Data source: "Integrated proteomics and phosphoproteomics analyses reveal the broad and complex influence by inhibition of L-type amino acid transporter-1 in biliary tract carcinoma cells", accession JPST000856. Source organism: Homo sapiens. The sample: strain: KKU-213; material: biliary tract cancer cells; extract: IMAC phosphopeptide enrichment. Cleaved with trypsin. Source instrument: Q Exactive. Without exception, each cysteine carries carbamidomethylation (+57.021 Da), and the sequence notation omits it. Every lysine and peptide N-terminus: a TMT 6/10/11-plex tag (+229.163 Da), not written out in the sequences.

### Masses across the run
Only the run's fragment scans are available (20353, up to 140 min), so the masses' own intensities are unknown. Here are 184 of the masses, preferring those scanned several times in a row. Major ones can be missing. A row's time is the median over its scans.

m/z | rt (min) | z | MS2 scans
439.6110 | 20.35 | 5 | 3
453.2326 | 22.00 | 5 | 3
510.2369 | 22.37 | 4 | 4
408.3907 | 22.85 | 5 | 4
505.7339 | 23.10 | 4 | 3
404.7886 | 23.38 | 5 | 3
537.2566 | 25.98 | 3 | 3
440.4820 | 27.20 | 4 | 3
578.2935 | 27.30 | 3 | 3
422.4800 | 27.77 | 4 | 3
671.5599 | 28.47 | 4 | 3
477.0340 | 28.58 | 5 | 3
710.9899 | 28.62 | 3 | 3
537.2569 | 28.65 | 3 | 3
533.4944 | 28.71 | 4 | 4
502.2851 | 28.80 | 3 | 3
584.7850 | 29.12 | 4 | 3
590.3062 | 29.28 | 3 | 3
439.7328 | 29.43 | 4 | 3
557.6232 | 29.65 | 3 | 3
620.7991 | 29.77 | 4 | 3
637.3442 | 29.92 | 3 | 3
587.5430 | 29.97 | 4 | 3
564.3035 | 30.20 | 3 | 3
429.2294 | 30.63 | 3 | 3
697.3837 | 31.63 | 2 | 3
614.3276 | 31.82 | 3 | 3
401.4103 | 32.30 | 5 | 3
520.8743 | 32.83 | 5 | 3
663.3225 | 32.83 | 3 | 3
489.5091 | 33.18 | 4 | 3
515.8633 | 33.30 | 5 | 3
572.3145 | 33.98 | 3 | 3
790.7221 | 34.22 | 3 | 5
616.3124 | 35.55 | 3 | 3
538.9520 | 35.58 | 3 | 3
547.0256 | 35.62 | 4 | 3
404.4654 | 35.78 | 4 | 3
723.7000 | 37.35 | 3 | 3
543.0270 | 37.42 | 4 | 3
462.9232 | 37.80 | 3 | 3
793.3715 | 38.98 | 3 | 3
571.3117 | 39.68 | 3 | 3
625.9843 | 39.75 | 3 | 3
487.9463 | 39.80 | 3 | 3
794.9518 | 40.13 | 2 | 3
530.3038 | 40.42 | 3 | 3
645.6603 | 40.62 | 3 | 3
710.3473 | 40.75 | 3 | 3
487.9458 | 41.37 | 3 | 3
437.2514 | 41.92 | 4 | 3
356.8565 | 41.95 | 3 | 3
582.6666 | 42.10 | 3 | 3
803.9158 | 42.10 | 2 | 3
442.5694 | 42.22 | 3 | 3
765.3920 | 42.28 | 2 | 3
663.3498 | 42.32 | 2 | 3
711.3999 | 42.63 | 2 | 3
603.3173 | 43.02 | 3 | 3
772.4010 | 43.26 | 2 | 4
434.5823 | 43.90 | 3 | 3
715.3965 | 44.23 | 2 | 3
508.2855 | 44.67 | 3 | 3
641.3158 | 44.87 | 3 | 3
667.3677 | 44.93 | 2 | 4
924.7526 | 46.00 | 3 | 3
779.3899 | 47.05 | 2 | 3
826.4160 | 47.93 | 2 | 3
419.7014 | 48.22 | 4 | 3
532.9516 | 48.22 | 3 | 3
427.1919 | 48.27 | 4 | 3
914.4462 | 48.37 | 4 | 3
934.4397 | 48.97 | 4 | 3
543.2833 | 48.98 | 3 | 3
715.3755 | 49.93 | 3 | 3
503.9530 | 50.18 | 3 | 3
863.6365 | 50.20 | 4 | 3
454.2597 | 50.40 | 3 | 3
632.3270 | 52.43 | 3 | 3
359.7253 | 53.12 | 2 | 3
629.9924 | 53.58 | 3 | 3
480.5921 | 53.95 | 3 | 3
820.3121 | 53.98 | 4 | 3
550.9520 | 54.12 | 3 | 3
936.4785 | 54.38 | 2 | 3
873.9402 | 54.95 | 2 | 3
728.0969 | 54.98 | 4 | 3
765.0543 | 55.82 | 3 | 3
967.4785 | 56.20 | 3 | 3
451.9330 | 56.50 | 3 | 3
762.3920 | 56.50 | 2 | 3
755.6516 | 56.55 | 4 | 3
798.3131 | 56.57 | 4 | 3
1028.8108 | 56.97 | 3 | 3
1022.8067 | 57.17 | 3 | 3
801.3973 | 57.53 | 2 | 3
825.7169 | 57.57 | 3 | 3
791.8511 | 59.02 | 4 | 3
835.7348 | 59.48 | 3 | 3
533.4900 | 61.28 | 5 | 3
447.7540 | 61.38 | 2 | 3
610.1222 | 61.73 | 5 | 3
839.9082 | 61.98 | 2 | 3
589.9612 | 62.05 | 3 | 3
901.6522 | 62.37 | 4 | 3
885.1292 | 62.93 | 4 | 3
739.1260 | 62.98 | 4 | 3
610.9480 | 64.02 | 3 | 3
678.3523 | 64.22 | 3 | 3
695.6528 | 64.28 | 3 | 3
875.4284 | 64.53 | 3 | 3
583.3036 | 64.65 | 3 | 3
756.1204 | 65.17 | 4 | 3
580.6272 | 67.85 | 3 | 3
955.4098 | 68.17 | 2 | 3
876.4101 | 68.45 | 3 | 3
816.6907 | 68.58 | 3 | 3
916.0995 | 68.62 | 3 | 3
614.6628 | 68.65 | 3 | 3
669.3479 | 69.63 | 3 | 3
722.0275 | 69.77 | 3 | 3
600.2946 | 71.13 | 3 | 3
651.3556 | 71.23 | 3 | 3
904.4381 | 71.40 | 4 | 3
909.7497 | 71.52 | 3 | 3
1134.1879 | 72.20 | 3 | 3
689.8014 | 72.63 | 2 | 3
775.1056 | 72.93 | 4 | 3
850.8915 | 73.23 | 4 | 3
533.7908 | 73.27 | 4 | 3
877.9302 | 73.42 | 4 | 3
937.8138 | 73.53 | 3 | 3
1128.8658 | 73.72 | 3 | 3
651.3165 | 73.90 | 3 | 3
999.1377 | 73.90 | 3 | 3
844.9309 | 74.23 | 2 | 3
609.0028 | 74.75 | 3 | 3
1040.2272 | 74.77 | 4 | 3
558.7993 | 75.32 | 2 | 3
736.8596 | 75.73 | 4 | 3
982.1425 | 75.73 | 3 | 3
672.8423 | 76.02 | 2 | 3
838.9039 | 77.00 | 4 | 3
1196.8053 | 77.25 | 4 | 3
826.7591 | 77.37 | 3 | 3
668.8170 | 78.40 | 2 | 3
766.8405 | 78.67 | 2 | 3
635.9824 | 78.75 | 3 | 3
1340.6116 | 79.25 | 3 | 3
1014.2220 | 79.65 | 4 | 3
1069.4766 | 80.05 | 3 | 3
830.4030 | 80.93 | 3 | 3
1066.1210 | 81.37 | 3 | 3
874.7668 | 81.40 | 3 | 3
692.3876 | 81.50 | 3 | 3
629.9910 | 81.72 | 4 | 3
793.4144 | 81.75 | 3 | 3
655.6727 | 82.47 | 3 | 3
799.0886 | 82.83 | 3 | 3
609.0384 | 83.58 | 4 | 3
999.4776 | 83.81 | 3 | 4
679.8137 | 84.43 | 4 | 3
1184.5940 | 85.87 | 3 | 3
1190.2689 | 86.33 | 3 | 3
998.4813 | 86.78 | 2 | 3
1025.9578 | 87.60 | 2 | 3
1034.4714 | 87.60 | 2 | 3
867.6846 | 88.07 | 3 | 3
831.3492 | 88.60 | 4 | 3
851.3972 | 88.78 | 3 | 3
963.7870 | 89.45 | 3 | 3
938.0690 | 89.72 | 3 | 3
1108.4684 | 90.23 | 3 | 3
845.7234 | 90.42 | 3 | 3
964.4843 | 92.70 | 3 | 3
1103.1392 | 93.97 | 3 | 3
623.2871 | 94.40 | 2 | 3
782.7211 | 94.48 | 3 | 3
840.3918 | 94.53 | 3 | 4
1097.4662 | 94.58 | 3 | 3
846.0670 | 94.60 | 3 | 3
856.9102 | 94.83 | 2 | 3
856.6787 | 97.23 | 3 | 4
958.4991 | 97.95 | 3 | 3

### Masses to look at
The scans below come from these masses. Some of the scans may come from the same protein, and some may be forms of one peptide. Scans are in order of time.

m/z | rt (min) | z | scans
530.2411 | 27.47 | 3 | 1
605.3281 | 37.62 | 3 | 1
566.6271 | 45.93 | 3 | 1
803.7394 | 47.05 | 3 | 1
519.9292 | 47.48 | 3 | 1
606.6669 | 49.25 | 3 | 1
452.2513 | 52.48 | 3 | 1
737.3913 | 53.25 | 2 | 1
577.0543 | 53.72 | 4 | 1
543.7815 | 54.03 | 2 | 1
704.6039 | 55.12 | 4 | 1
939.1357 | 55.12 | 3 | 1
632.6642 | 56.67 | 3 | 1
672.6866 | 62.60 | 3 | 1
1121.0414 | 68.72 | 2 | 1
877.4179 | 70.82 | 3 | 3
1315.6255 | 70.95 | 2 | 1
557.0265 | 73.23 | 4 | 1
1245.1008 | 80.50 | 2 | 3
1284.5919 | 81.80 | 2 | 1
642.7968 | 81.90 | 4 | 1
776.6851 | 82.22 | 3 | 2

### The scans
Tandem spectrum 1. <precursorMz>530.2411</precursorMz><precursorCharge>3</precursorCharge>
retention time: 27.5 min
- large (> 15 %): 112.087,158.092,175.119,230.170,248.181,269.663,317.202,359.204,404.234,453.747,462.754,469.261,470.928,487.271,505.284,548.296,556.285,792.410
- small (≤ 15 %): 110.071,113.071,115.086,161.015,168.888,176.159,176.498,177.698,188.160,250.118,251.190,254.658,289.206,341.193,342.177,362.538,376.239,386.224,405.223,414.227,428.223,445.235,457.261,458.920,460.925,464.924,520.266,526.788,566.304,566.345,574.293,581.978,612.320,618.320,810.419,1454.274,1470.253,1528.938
Ranking:
* SST(+79.97)PPRQS(+79.97)PSR, 0.90
* SST(+79.97)PPRQSPS(+79.97)R, 0.05
From: Serine/arginine repetitive matrix protein 2 (SRRM2, Q9UQ35)
Ions assigned for the first candidate: immonium R-NH3 at 112.09, y1-NH3 at 158.09, y1 at 175.12, tag ion at 230.17, a1 at 289.21, b1 at 317.20, y3-H2O at 341.19, y3-NH3 at 342.18, y3 at 359.20, a2 at 376.24, b2-H2O at 386.22, b2 at 404.23, y7-H3PO4^2+ at 405.22, y4-H3PO4 at 428.22, y8-H3PO4^2+ at 453.75, b3-H3PO4 at 487.27, y5-H3PO4 at 556.29

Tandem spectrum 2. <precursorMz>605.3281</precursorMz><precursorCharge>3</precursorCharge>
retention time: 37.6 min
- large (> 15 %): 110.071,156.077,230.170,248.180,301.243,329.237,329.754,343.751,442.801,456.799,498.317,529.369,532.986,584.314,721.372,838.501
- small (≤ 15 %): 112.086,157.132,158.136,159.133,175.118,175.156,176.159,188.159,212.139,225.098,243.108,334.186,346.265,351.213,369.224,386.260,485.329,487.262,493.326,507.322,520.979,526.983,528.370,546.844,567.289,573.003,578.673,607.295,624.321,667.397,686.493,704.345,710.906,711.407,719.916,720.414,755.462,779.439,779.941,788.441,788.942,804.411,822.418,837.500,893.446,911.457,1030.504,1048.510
Ranking:
* VKPET(+79.97)PPRQSH, 0.99
From: Serine/arginine repetitive matrix protein 2 (SRRM2, Q9UQ35)
Ions assigned: immonium H at 110.07, immonium R-NH3 at 112.09, y1 at 156.08, y2-H2O at 225.10, tag ion at 230.17, y2 at 243.11, a1 at 301.24, b1 at 329.24, b2^2+ at 343.75, PPR internal at 351.21, b4^2+ at 456.80, b5-H3PO4^2+ at 498.32, b6-H3PO4^2+ at 546.84, y5-NH3 at 607.30, y5 at 624.32, b2 at 686.49, y6-NH3 at 704.35, y6 at 721.37, y7-H3PO4 at 804.41, y9-H3PO4 at 1030.50

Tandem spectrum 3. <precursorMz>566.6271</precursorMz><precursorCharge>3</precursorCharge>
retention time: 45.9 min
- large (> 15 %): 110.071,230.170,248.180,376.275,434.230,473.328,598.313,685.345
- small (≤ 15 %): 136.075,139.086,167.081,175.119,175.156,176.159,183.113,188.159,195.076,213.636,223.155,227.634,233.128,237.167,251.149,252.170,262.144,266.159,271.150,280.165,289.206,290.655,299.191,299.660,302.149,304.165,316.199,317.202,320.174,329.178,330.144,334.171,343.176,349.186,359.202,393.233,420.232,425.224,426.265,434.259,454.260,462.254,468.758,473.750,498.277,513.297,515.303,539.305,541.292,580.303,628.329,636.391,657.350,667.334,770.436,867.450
Ranking:
* SHSGSIS(+79.97)PYPK, 0.98
From: Serine/arginine repetitive matrix protein 2 (SRRM2, Q9UQ35)
Ions assigned: immonium H at 110.07, immonium Y at 136.08, b2^2+ at 227.63, tag ion at 230.17, y2^2+ at 237.17, b3-H2O^2+ at 262.14, b3^2+ at 271.15, a1 at 289.21, b4-H2O^2+ at 290.66, b4^2+ at 299.66, b1 at 317.20, b5-H2O^2+ at 334.17, b5^2+ at 343.18, y1 at 376.28, a2 at 426.27, b7-H3PO4^2+ at 434.23, b2 at 454.26, y2 at 473.33, a3 at 513.30, b3 at 541.29, b4-H2O at 580.30, b4 at 598.31, y3 at 636.39, a5 at 657.35, b5-H2O at 667.33, b5 at 685.35, b7-H3PO4 at 867.45

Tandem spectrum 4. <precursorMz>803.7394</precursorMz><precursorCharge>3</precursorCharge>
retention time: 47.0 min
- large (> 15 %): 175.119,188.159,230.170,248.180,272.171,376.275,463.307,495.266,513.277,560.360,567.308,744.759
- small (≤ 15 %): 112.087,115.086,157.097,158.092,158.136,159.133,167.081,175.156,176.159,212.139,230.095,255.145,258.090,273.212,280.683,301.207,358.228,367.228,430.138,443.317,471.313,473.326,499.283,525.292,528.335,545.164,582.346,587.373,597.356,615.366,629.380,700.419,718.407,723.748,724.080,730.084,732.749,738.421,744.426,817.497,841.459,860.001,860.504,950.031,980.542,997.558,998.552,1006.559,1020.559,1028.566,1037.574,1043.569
Ranking:
* AGLGSPERPPKTS(+79.97)PGS(+79.97)PR, 0.80
* AGLGSPERPPKT(+79.97)SPGS(+79.97)PR, 0.10
* AGLGSPERPPKT(+79.97)S(+79.97)PGSPR, 0.05
From: Coiled-coil domain-containing protein 86 (CCDC86, Q9H6F5)
Ions assigned for the first candidate: immonium R-NH3 at 112.09, y1-NH3 at 158.09, y1 at 175.12, tag ion at 230.17, y2-NH3 at 255.15, y2 at 272.17, a1 at 273.21, b1 at 301.21, b2 at 358.23, a3 at 443.32, b3 at 471.31, y5-H3PO4 at 495.27, b8^2+ at 499.28, b4 at 528.34, a5 at 587.37, b5-H2O at 597.36, b5 at 615.37, b7 at 841.46, b13-H3PO4^2+ at 860.00, b13-H3PO4^2+ isotope at 860.50, b8-NH3 at 980.54, b8 at 997.56

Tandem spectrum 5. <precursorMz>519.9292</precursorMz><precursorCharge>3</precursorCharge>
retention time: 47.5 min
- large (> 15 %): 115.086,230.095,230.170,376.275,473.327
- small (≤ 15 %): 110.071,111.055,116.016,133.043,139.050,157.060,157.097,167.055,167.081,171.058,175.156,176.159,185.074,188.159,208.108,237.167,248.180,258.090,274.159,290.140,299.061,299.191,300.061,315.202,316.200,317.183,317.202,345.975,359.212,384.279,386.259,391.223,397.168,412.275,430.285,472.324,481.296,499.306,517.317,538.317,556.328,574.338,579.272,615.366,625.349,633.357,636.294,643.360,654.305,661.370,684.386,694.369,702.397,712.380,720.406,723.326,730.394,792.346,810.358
Ranking:
* SLSGSS(+79.97)PCPK, 0.75
* S(+79.97)LSGSSPCPK, 0.10
* SLS(+79.97)GSSPCPK, 0.10
* SLSGS(+79.97)SPCPK, 0.05
From: Serine/arginine repetitive matrix protein 2 (SRRM2, Q9UQ35)
Ions assigned for the first candidate: immonium C(cam) at 133.04, PC-CO internal at 230.10, tag ion at 230.17, y2^2+ at 237.17, PC internal at 258.09, y3^2+ at 317.18, b1 at 317.20, y1 at 376.28, b2-H2O at 412.28, b2 at 430.29, y2 at 473.33, b3-H2O at 499.31, b3 at 517.32, b4-H2O at 556.33, b4 at 574.34, y3 at 633.36, b5-H2O at 643.36, b5 at 661.37, b6-H3PO4 at 730.39, b6-H2O at 810.36

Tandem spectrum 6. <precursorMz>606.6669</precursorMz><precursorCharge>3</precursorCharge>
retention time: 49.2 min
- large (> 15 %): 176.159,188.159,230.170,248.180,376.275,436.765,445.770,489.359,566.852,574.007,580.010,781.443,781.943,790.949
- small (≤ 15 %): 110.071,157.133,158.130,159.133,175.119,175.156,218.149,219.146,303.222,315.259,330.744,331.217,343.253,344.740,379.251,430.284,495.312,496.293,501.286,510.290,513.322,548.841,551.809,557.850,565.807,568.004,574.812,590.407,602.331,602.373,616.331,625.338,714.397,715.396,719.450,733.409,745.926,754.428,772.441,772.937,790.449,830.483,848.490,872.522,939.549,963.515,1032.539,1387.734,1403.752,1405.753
Ranking:
* TKS(+79.97)DEETLK, 0.99
From: Replication factor C subunit 1 (RFC1, P35251)
Ions assigned: tag ion at 230.17, a1 at 303.22, b1 at 331.22, b2^2+ at 344.74, y1 at 376.28, b3-H3PO4^2+ at 379.25, b4-H3PO4^2+ at 436.77, y2 at 489.36, b5-H3PO4^2+ at 501.29, b6-H3PO4^2+ at 565.81, p-H3PO4^3+ at 574.01, y3 at 590.41, b7-H3PO4^2+ at 616.33, y4 at 719.45, y5-H2O at 830.48, y5 at 848.49, b4-H3PO4 at 872.52, y6 at 963.52, y7-H3PO4 at 1032.54

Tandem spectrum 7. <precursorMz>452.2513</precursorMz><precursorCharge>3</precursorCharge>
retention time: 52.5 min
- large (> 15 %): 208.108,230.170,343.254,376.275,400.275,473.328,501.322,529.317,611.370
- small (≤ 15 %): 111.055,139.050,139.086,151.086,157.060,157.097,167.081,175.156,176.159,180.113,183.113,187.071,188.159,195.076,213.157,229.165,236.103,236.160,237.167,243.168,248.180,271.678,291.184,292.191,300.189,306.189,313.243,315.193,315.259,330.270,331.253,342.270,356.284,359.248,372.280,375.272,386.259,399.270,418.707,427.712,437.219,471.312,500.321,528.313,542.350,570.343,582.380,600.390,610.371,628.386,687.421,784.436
Ranking:
* IGEVSS(+79.97)PK, 0.90
* IGEVS(+79.97)SPK, 0.05
From: Replication factor C subunit 1 (RFC1, P35251)
Ions assigned for the first candidate: GE internal at 187.07, tag ion at 230.17, y2^2+ at 237.17, y3-H3PO4^2+ at 271.68, y4-H3PO4^2+ at 315.19, a1 at 315.26, b1 at 343.25, y1-NH3 at 359.25, a2 at 372.28, y1 at 376.28, b2 at 400.28, y2 at 473.33, a3 at 501.32, b3 at 529.32, y3-H3PO4 at 542.35, a4 at 600.39, b4-H2O at 610.37, b4 at 628.39, b6-H3PO4 at 784.44

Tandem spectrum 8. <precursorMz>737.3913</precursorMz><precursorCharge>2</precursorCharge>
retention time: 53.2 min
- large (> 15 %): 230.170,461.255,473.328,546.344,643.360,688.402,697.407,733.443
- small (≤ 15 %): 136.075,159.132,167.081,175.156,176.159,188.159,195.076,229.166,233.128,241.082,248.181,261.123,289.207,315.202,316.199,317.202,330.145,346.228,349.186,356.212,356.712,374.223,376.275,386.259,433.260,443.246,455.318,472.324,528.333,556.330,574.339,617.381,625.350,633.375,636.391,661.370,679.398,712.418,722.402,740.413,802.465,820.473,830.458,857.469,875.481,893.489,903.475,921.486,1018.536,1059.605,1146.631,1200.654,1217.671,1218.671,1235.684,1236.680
Compared with scan 3, this peptide measures about 224.09 Da lighter. Shared peaks include scan 3's b1, y1, y2 and y3. Moved by the same mass: that scan's b4 to 374.22 (b2 here), b5 to 461.26 (b3 here).
Ranking:
* SGSIS(+79.97)PYPK, 0.99
From: Serine/arginine repetitive matrix protein 2 (SRRM2, Q9UQ35)
Ions assigned: immonium Y at 136.08, tag ion at 230.17, PY-CO internal at 233.13, PY internal at 261.12, a1 at 289.21, b1 at 317.20, a2 at 346.23, b2-H2O at 356.21, b2 at 374.22, y1 at 376.28, a3 at 433.26, b3-H2O at 443.25, y2-H2O at 455.32, b3 at 461.26, y2 at 473.33, a4 at 546.34, b4-H2O at 556.33, b4 at 574.34, y3 at 636.39, b5-H3PO4 at 643.36, p-H3PO4^2+ at 688.40, y4 at 733.44, b6-H3PO4 at 740.41, y5-H3PO4 at 802.47, b7-H3PO4 at 903.48, y8-H3PO4 at 1059.61

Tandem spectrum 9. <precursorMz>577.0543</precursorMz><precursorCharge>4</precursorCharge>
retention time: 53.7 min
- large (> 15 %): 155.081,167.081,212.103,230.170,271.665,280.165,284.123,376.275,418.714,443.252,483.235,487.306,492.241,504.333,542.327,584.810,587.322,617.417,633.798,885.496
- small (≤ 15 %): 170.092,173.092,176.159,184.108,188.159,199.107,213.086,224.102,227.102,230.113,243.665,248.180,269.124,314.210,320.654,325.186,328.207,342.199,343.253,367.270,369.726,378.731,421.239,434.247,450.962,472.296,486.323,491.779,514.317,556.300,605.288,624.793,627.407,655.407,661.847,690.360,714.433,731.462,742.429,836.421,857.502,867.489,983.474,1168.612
Ranking:
* RSS(+79.97)ITEPEGPGGPNIQK, 0.60
* RS(+79.97)SITEPEGPGGPNIQK, 0.35
From: Apoptosis-stimulating of p53 protein 1 (PPP1R13B, Q96KQ4)
Ions assigned for the first candidate: GP internal at 155.08, PN-CO internal at 184.11, EP-CO internal at 199.11, PN internal at 212.10, EP internal at 227.10, tag ion at 230.17, GPN internal at 269.12, b3-H3PO4^2+ at 271.67, PEG internal at 284.12, b3^2+ at 320.65, PNI internal at 325.19, b4-H3PO4^2+ at 328.21, y1 at 376.28, b5-H3PO4^2+ at 378.73, b5-H2O^2+ at 418.71, b6-H3PO4^2+ at 443.25, b6-H2O^2+ at 483.24, y2-H2O at 486.32, y2-NH3 at 487.31, b7-H3PO4^2+ at 491.78, b6^2+ at 492.24, y2 at 504.33, b3-H3PO4 at 542.33, b8-H3PO4^2+ at 556.30, b9-H3PO4^2+ at 584.81, b8^2+ at 605.29, y3 at 617.42, b9-H2O^2+ at 624.79, b9^2+ at 633.80, b4-H3PO4 at 655.41, b11-H3PO4^2+ at 661.85, b12-H3PO4^2+ at 690.36, y4-NH3 at 714.43, y4 at 731.46, b5-H2O at 836.42, b6-H3PO4 at 885.50, b6 at 983.47, b9-H3PO4 at 1168.61

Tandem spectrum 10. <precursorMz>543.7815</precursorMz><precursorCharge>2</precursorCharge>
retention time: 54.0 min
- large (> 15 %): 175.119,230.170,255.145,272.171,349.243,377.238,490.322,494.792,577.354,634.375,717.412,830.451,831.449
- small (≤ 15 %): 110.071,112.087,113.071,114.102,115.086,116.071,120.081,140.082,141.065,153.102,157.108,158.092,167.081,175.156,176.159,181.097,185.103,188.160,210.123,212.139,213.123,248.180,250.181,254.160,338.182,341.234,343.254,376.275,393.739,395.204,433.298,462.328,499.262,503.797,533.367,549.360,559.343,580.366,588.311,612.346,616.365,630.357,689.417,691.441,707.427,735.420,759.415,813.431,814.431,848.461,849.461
Ranking:
* FISGT(+79.97)PR, 0.99
From: DDB1- and CUL4-associated factor 1 (DCAF1, Q9Y4B6)
Ions assigned: immonium R-NH3 at 112.09, immonium F at 120.08, y1-H2O at 157.11, y1-NH3 at 158.09, y1 at 175.12, tag ion at 230.17, y2-H2O at 254.16, y2-NH3 at 255.15, y2 at 272.17, a1 at 349.24, b1 at 377.24, a2 at 462.33, b2 at 490.32, p-H3PO4^2+ at 494.79, y5-H3PO4 at 499.26, a3 at 549.36, b3-H2O at 559.34, b3 at 577.35, y6-H3PO4 at 612.35, b4-H2O at 616.37, b4 at 634.38, b5-H3PO4 at 717.41

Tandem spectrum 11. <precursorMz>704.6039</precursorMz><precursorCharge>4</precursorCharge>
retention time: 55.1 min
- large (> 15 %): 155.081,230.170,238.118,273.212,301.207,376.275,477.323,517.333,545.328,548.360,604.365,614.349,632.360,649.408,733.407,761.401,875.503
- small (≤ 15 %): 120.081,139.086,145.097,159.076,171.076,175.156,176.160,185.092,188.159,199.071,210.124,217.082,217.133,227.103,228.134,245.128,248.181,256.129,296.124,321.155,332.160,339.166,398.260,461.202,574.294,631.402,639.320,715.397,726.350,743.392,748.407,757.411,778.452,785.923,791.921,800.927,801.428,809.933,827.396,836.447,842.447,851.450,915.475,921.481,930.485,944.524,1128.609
Ranking:
* APFSEPGTTSTQRPSS(+79.97)PETATK, 0.85
* APFSEPGTTSTQRPS(+79.97)SPETATK, 0.10
From: Serine/arginine repetitive matrix protein 2 (SRRM2, Q9UQ35)
Ions assigned for the first candidate: immonium F at 120.08, PG internal at 155.08, GT internal at 159.08, PS internal at 185.09, SE-H2O internal at 199.07, SE internal at 217.08, PF-CO internal at 217.13, EP internal at 227.10, tag ion at 230.17, PGT-H2O internal at 238.12, PF internal at 245.13, PGT internal at 256.13, a1 at 273.21, b1 at 301.21, PFS internal at 332.16, y1 at 376.28, b2 at 398.26, PFSE internal at 461.20, y2 at 477.32, a3 at 517.33, b3 at 545.33, y3 at 548.36, a4 at 604.37, b4-H2O at 614.35, y4-H2O at 631.40, b4 at 632.36, y4 at 649.41, a5 at 733.41, b5-H2O at 743.39, y12-H3PO4^2+ at 757.41, b5 at 761.40, y5 at 778.45, y13-H3PO4^2+ at 800.93, y13-H3PO4^2+ isotope at 801.43, y14-H3PO4^2+ at 851.45, y6 at 875.50, b7 at 915.48, y16-H3PO4^2+ at 930.49, y7-H3PO4 at 944.52, y9-H3PO4 at 1128.61

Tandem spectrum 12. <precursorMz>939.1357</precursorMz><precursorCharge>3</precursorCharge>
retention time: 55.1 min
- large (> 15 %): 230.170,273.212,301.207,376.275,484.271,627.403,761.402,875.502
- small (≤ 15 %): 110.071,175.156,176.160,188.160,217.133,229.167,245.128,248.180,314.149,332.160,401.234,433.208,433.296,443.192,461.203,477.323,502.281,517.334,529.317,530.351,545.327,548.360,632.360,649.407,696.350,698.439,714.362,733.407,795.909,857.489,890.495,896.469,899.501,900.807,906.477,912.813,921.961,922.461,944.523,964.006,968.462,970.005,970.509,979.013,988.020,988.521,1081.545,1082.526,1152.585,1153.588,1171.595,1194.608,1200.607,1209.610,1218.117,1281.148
Same neutral mass as scan 11, at another charge and at about the same time. The peaks in common include that scan's b3, b4, b5, y1, y2, y3, y4 and y6.
Ranking:
* APFSEPGTTSTQRPSS(+79.97)PETATK, 0.90
From: Serine/arginine repetitive matrix protein 2 (SRRM2, Q9UQ35)
Ions assigned: tag ion at 230.17, a1 at 273.21, b1 at 301.21, PFS-H2O internal at 314.15, PFS internal at 332.16, y1 at 376.28, PFSE internal at 461.20, y2 at 477.32, a3 at 517.33, y3-H2O at 530.35, b3 at 545.33, y3 at 548.36, b4 at 632.36, y4 at 649.41, a5 at 733.41, b5 at 761.40, y6-H2O at 857.49, y6 at 875.50, p-H3PO4^3+ at 906.48, b16-H3PO4^2+ at 921.96, b16-H3PO4^2+ isotope at 922.46, y7-H3PO4 at 944.52, y17-H3PO4^2+ at 979.01

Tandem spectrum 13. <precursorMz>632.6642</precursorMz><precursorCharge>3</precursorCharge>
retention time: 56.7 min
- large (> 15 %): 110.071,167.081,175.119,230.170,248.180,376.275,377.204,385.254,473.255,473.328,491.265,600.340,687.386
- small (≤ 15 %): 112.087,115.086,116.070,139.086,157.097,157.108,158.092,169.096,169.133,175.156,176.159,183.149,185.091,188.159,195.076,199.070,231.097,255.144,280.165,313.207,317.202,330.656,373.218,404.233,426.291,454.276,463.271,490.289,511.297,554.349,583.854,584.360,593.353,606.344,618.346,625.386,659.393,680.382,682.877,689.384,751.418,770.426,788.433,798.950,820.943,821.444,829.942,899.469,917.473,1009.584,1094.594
Ranking:
* SSSPVTELASRS(+79.97)PIR, 0.95
From: Serine/arginine repetitive matrix protein 2 (SRRM2, Q9UQ35)
Ions assigned: immonium R-NH3 at 112.09, y1-H2O at 157.11, y1-NH3 at 158.09, y1 at 175.12, tag ion at 230.17, b1 at 317.20, y3 at 385.25, b2 at 404.23, y4-H3PO4 at 454.28, a3 at 463.27, b3-H2O at 473.26, b3 at 491.27, a5 at 659.39, b5 at 687.39, b6-H2O at 770.43, b6 at 788.43, b7-H2O at 899.47, b7 at 917.47

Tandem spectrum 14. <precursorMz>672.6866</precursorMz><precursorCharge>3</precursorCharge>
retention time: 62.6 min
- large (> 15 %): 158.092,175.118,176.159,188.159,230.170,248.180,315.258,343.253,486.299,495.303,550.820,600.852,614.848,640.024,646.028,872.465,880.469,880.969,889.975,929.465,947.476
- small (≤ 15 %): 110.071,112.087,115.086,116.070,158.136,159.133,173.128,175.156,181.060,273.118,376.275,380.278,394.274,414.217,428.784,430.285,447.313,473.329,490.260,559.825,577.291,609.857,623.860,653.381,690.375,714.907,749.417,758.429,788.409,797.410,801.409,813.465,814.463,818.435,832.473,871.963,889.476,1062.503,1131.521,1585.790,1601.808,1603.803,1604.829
Ranking:
* LSKS(+79.97)DEQLSSLDR, 0.99
From: Rap guanine nucleotide exchange factor 1 (RAPGEF1, Q13905)
Ions assigned: immonium R-NH3 at 112.09, y1-NH3 at 158.09, y1 at 175.12, tag ion at 230.17, y2-NH3 at 273.12, a1 at 315.26, b1 at 343.25, b3^2+ at 394.27, b4-H3PO4^2+ at 428.78, b2 at 430.29, b5-H3PO4^2+ at 486.30, y4 at 490.26, b6-H3PO4^2+ at 550.82, y5 at 577.29, b7-H3PO4^2+ at 614.85, p-H3PO4^3+ at 640.02, y6 at 690.38, b9-H3PO4^2+ at 714.91, b10-H3PO4^2+ at 758.43, y12-H3PO4^2+ at 788.41, y7-NH3 at 801.41, y7 at 818.44, y8-H2O at 929.47, y8 at 947.48, y9 at 1062.50, y10-H3PO4 at 1131.52

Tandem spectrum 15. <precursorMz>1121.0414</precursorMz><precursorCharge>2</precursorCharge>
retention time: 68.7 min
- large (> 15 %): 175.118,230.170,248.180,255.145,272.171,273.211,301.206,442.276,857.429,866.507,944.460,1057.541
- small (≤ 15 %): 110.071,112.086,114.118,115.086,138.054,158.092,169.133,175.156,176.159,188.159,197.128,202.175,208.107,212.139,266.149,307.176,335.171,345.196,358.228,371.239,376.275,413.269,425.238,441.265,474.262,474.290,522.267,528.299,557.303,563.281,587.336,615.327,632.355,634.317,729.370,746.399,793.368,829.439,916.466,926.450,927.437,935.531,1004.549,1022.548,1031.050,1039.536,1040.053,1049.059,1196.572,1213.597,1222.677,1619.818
Ranking:
* AGM(+15.99)SSNQSISS(+79.97)PVLDAVPR, 0.95
From: Serine/arginine repetitive matrix protein 2 (SRRM2, Q9UQ35)
Ions assigned: immonium R-NH3 at 112.09, y1-NH3 at 158.09, PV-CO internal at 169.13, y1 at 175.12, PV internal at 197.13, tag ion at 230.17, y2-NH3 at 255.15, y2 at 272.17, a1 at 273.21, b1 at 301.21, b2 at 358.23, y3 at 371.24, PVLD internal at 425.24, b3-CH4SO at 441.27, y4 at 442.28, b4-CH4SO at 528.30, y5 at 557.30, b5-CH4SO at 615.33, b6-CH4SO at 729.37, b6 at 793.37, b7-CH4SO at 857.43, y8 at 866.51, y9-H3PO4 at 935.53, b8-CH4SO at 944.46, b9-CH4SO at 1057.54, y12-H3PO4 at 1222.68

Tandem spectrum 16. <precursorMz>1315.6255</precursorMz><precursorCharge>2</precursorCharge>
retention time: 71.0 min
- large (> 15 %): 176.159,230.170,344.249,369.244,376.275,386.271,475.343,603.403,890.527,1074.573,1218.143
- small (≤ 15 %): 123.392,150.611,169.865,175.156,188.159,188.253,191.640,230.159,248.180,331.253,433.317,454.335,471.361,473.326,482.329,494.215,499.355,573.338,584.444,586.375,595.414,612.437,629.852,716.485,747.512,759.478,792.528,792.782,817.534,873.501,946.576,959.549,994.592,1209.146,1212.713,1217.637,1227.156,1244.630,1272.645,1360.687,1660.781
Ranking:
* RIIYDS(+79.97)DS(+79.97)ESEETLQVK, 0.50
* RIIYDS(+79.97)DSES(+79.97)EETLQVK, 0.35
* RIIYDSDS(+79.97)ES(+79.97)EETLQVK, 0.15
From: Replication factor C subunit 1 (RFC1, P35251)
Ions assigned for the first candidate: tag ion at 230.17, y1 at 376.28, b1 at 386.27, a2 at 471.36, y2 at 475.34, b2-NH3 at 482.33, b2 at 499.36, a3 at 584.44, y3-NH3 at 586.38, b3-NH3 at 595.41, y3 at 603.40, b3 at 612.44, y4 at 716.49, y5 at 817.53, b5-NH3 at 873.50, b5 at 890.53, y6 at 946.58, b6-H3PO4 at 959.55, b7-H3PO4 at 1074.57

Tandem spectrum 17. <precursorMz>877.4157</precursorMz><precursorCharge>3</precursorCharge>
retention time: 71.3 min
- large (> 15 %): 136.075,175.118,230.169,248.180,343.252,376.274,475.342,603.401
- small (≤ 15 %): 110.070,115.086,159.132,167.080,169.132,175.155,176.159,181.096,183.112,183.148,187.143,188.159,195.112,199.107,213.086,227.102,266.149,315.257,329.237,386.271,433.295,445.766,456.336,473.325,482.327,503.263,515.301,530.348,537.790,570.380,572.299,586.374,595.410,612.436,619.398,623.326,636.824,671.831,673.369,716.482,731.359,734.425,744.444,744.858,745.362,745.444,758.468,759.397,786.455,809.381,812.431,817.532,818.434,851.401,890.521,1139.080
Ranking:
* RIIYDS(+79.97)DSES(+79.97)EETLQVK, 0.50
* RIIYDS(+79.97)DS(+79.97)ESEETLQVK, 0.45
From: Replication factor C subunit 1 (RFC1, P35251)
Ions assigned for the first candidate: immonium Y at 136.08, tag ion at 230.17, y1 at 376.27, b1 at 386.27, b5^2+ at 445.77, y2 at 475.34, b2-NH3 at 482.33, b7-H3PO4^2+ at 537.79, y3-NH3 at 586.37, b3-NH3 at 595.41, y3 at 603.40, b3 at 612.44, y4 at 716.48, b4-NH3 at 758.47, y5 at 817.53, b5 at 890.52

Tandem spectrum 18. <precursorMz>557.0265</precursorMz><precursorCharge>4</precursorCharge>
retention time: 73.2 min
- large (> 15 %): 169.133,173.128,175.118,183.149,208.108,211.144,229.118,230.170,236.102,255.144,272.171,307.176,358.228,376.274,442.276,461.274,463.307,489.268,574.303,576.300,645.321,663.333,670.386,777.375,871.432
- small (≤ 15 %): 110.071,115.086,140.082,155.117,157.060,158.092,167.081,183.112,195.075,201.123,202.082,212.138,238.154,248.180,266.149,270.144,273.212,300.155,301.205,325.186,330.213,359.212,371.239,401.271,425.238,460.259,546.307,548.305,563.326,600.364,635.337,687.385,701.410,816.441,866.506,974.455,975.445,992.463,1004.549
Relative to scan 15, the neutral mass is about 15.99 Da lighter. The peaks in common include that scan's b1, b2, y1, y2, y3, y4 and y8. Moved by the same mass: scan 15's b6 to 777.38.
Ranking:
* AGMSSNQSISS(+79.97)PVLDAVPR, 0.60
* AGMSSNQSIS(+79.97)SPVLDAVPR, 0.35
From: Serine/arginine repetitive matrix protein 2 (SRRM2, Q9UQ35)
Ions assigned for the first candidate: y1-NH3 at 158.09, SI-CO internal at 173.13, y1 at 175.12, SI-H2O internal at 183.11, SI internal at 201.12, SN internal at 202.08, LD internal at 229.12, tag ion at 230.17, y2-NH3 at 255.14, y2 at 272.17, a1 at 273.21, LDA internal at 300.16, b1 at 301.21, b2 at 358.23, y3 at 371.24, PVLD internal at 425.24, y4 at 442.28, a3 at 461.27, b3 at 489.27, a4 at 548.31, b4 at 576.30, a5 at 635.34, b5-H2O at 645.32, b5 at 663.33, y6 at 670.39, b6 at 777.38, y8 at 866.51, b8-H2O at 974.46, b8-NH3 at 975.45, b8 at 992.46

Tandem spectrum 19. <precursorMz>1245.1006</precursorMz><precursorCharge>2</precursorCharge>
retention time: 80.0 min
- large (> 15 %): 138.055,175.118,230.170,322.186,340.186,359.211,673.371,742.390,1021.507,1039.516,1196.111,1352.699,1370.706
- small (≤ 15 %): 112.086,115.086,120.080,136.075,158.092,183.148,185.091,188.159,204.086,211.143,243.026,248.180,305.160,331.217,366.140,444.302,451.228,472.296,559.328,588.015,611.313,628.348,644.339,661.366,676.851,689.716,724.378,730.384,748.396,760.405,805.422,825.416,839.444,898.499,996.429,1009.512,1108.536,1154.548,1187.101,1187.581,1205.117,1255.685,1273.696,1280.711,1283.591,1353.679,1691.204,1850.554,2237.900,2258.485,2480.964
Ranking:
* ELSNSPLREN(+0.98)S(+79.97)FGSPLEFR, 0.90
From: Serine/arginine repetitive matrix protein 2 (SRRM2, Q9UQ35)
Ions assigned: immonium R-NH3 at 112.09, immonium F at 120.08, y1-NH3 at 158.09, y1 at 175.12, PL-CO internal at 183.15, SP internal at 185.09, PL internal at 211.14, tag ion at 230.17, y2-NH3 at 305.16, y2 at 322.19, a1 at 331.22, PLE internal at 340.19, b1 at 359.21, a2 at 444.30, y3 at 451.23, b2 at 472.30, b3 at 559.33, PLREN(+0.98) internal at 611.31, b9^2+ at 628.35, y5-NH3 at 644.34, y5 at 661.37, b4 at 673.37, b10-H2O^2+ at 676.85, y6-H2O at 730.38, b5-H2O at 742.39, y6 at 748.40, b5 at 760.41, y7 at 805.42, b6-H2O at 839.44, y9-H3PO4 at 1021.51, p-H3PO4^2+ at 1196.11, b9 at 1255.69, b10-H2O at 1352.70, b10-NH3 at 1353.68, b10 at 1370.71

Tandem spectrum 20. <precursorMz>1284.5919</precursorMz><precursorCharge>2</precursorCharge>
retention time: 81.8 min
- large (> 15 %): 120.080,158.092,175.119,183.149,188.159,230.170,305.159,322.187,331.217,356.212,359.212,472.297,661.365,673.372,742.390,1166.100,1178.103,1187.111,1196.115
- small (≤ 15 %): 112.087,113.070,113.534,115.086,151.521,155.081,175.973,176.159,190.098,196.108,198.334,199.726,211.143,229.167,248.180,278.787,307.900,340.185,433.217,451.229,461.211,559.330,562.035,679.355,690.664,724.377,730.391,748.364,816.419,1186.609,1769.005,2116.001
Relative to scan 19, this peptide measures about 78.98 Da heavier. Shared peaks include that scan's b1, b2, b3, b4, y1, y2, y3 and y5.
Ranking:
* ELSNS(+79.97)PLRENSFGS(+79.97)PLEFR, 0.90
* ELSNSPLRENS(+79.97)FGS(+79.97)PLEFR, 0.05
From: Serine/arginine repetitive matrix protein 2 (SRRM2, Q9UQ35)
Ions assigned for the first candidate: immonium R-NH3 at 112.09, immonium F at 120.08, y1-NH3 at 158.09, y1 at 175.12, PL-CO internal at 183.15, PL internal at 211.14, tag ion at 230.17, y2-NH3 at 305.16, y2 at 322.19, a1 at 331.22, PLE internal at 340.19, b1 at 359.21, y3-H2O at 433.22, y3 at 451.23, b2 at 472.30, b3 at 559.33, y5 at 661.37, b4 at 673.37, y6-H3PO4 at 730.39, b5-H3PO4 at 742.39

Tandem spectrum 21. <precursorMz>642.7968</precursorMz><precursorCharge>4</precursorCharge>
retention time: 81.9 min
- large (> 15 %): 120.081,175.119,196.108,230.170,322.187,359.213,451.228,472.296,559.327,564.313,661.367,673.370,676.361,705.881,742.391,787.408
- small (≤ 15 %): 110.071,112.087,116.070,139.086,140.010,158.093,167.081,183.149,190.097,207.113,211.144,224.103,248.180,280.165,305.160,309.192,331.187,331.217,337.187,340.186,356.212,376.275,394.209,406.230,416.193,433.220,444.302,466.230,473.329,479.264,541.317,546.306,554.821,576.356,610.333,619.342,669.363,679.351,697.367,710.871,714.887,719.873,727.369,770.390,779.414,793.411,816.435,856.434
Same neutral mass as scan 20, at another charge and at about the same time. The peaks in common include that scan's b1, b2, b3, b4, y1, y2, y3 and y5.
Ranking:
* ELSNS(+79.97)PLRENSFGS(+79.97)PLEFR, 0.99
From: Serine/arginine repetitive matrix protein 2 (SRRM2, Q9UQ35)
Ions assigned: immonium R-NH3 at 112.09, immonium F at 120.08, y1-NH3 at 158.09, y1 at 175.12, PL-CO internal at 183.15, PL internal at 211.14, tag ion at 230.17, y2-NH3 at 305.16, y2 at 322.19, y5^2+ at 331.19, a1 at 331.22, PLE internal at 340.19, b1 at 359.21, y7-H3PO4^2+ at 394.21, y3-H2O at 433.22, a2 at 444.30, y3 at 451.23, b2 at 472.30, b3-H2O at 541.32, y4-H2O at 546.31, b8-H3PO4^2+ at 554.82, b3 at 559.33, y4 at 564.31, PLREN internal at 610.33, b9-H3PO4^2+ at 619.34, y5 at 661.37, b4 at 673.37, b10-H3PO4^2+ at 676.36, PLRENS internal at 697.37, b11-H3PO4^2+ at 719.87, b5-H3PO4 at 742.39, y7-H3PO4 at 787.41, b12-H3PO4^2+ at 793.41

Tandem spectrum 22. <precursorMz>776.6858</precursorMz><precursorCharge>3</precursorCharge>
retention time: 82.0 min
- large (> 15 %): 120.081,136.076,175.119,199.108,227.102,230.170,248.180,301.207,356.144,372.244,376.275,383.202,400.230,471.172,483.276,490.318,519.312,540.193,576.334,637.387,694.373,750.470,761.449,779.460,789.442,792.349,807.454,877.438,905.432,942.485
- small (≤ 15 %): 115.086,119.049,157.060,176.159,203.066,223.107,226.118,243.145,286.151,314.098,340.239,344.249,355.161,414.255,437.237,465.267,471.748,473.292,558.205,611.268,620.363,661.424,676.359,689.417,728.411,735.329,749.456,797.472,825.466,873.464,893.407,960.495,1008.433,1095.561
Ranking:
* AAFGIS(+79.97)DSYVDGSSFDPQR, 0.85
* AAFGISDSY(+79.97)VDGSSFDPQR, 0.10
From: Serine/arginine repetitive matrix protein 2 (SRRM2, Q9UQ35)
Ions assigned for the first candidate: immonium F at 120.08, immonium Y at 136.08, y1 at 175.12, tag ion at 230.17, y2-NH3 at 286.15, b1 at 301.21, a2 at 344.25, b2 at 372.24, y3-NH3 at 383.20, y3 at 400.23, b3 at 519.31, b4 at 576.33, a5 at 661.42, b5 at 689.42, b7-H3PO4 at 873.46, y8 at 893.41, b8-H3PO4 at 960.50, y9 at 1008.43

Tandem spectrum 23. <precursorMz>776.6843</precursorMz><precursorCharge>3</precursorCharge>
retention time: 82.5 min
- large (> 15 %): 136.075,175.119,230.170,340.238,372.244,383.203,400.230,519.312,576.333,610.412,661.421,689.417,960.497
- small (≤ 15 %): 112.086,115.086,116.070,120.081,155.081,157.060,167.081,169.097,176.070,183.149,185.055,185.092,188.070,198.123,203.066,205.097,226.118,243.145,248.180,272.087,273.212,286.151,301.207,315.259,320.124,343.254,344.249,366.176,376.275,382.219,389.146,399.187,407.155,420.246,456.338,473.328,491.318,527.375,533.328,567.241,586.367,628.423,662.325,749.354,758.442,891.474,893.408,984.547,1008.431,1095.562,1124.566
The same precursor as scan 22. A modification may sit on another residue here, which would move the fragments between the two sites. Shared peaks include that scan's b2, b3, b4, b5, y1, y3, y8 and y9.
Ranking:
* AAFGISDS(+79.97)YVDGSSFDPQR, 0.60
* AAFGISDSY(+79.97)VDGSSFDPQR, 0.35
From: Serine/arginine repetitive matrix protein 2 (SRRM2, Q9UQ35)
Ions assigned for the first candidate: immonium R-NH3 at 112.09, immonium F at 120.08, immonium Y at 136.08, y1 at 175.12, SD-H2O internal at 185.06, PQ-CO internal at 198.12, SD internal at 203.07, FG internal at 205.10, PQ internal at 226.12, tag ion at 230.17, a1 at 273.21, y2-NH3 at 286.15, b1 at 301.21, a2 at 344.25, y6-H2O^2+ at 366.18, b2 at 372.24, y3-H2O at 382.22, y3-NH3 at 383.20, y3 at 400.23, a3 at 491.32, b3 at 519.31, b4 at 576.33, a5 at 661.42, y5 at 662.33, b5 at 689.42, y6 at 749.35, b6-H2O at 758.44, b7 at 891.47, y8 at 893.41, b8-H3PO4 at 960.50, y9 at 1008.43

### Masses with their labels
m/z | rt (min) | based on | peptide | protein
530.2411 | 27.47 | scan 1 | SST(+79.97)PPRQS(+79.97)PSR (site uncertain) | SRRM2
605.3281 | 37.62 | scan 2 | VKPET(+79.97)PPRQSH | SRRM2
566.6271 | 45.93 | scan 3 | SHSGSIS(+79.97)PYPK | SRRM2
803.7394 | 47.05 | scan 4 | AGLGSPERPPKTS(+79.97)PGS(+79.97)PR (site uncertain) | CCDC86
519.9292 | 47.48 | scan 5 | SLSGSS(+79.97)PCPK (site uncertain) | SRRM2
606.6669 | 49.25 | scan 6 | TKS(+79.97)DEETLK | RFC1
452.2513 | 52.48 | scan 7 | IGEVSS(+79.97)PK (site uncertain) | RFC1
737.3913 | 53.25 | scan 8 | SGSIS(+79.97)PYPK | SRRM2
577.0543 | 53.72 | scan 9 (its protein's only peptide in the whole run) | RSS(+79.97)ITEPEGPGGPNIQK (site uncertain) | PPP1R13B (rests on one peptide)
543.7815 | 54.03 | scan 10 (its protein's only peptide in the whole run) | FISGT(+79.97)PR | DCAF1 (rests on one peptide)
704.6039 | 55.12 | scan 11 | APFSEPGTTSTQRPSS(+79.97)PETATK (site uncertain) | SRRM2
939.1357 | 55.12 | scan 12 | APFSEPGTTSTQRPSS(+79.97)PETATK | SRRM2
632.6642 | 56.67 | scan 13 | SSSPVTELASRS(+79.97)PIR | SRRM2
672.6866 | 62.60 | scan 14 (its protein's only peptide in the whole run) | LSKS(+79.97)DEQLSSLDR | RAPGEF1 (rests on one peptide)
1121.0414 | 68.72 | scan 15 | AGM(+15.99)SSNQSISS(+79.97)PVLDAVPR | SRRM2
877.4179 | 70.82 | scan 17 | RIIYDS(+79.97)DSES(+79.97)EETLQVK (site uncertain) | RFC1
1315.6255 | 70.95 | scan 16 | RIIYDS(+79.97)DS(+79.97)ESEETLQVK (site uncertain) | RFC1
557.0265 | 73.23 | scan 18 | AGMSSNQSISS(+79.97)PVLDAVPR (site uncertain) | SRRM2
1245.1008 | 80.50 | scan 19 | ELSNSPLREN(+0.98)S(+79.97)FGSPLEFR | SRRM2
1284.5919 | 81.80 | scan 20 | ELSNS(+79.97)PLRENSFGS(+79.97)PLEFR (site uncertain) | SRRM2
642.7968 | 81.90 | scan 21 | ELSNS(+79.97)PLRENSFGS(+79.97)PLEFR | SRRM2
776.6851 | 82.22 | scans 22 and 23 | AAFGIS(+79.97)DSYVDGSSFDPQR (site uncertain) | SRRM2

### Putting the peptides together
- Scans 1, 2, 3, 5, 8, 11, 12, 13, 15, 18, 19, 20, 21, 22 and 23: 10 peptides of Serine/arginine repetitive matrix protein 2 (SRRM2, Q9UQ35). These scans cover residues 137-155, 308-329, 778-787, 901-911, 979-998, 1101-1115, 1316-1334 and 1394-1412 of its 2752 residues.
- Scans 6, 7, 16 and 17: 3 peptides of Replication factor C subunit 1 (RFC1, P35251). These scans cover residues 27-35, 64-80 and 307-314 of its 1148 residues.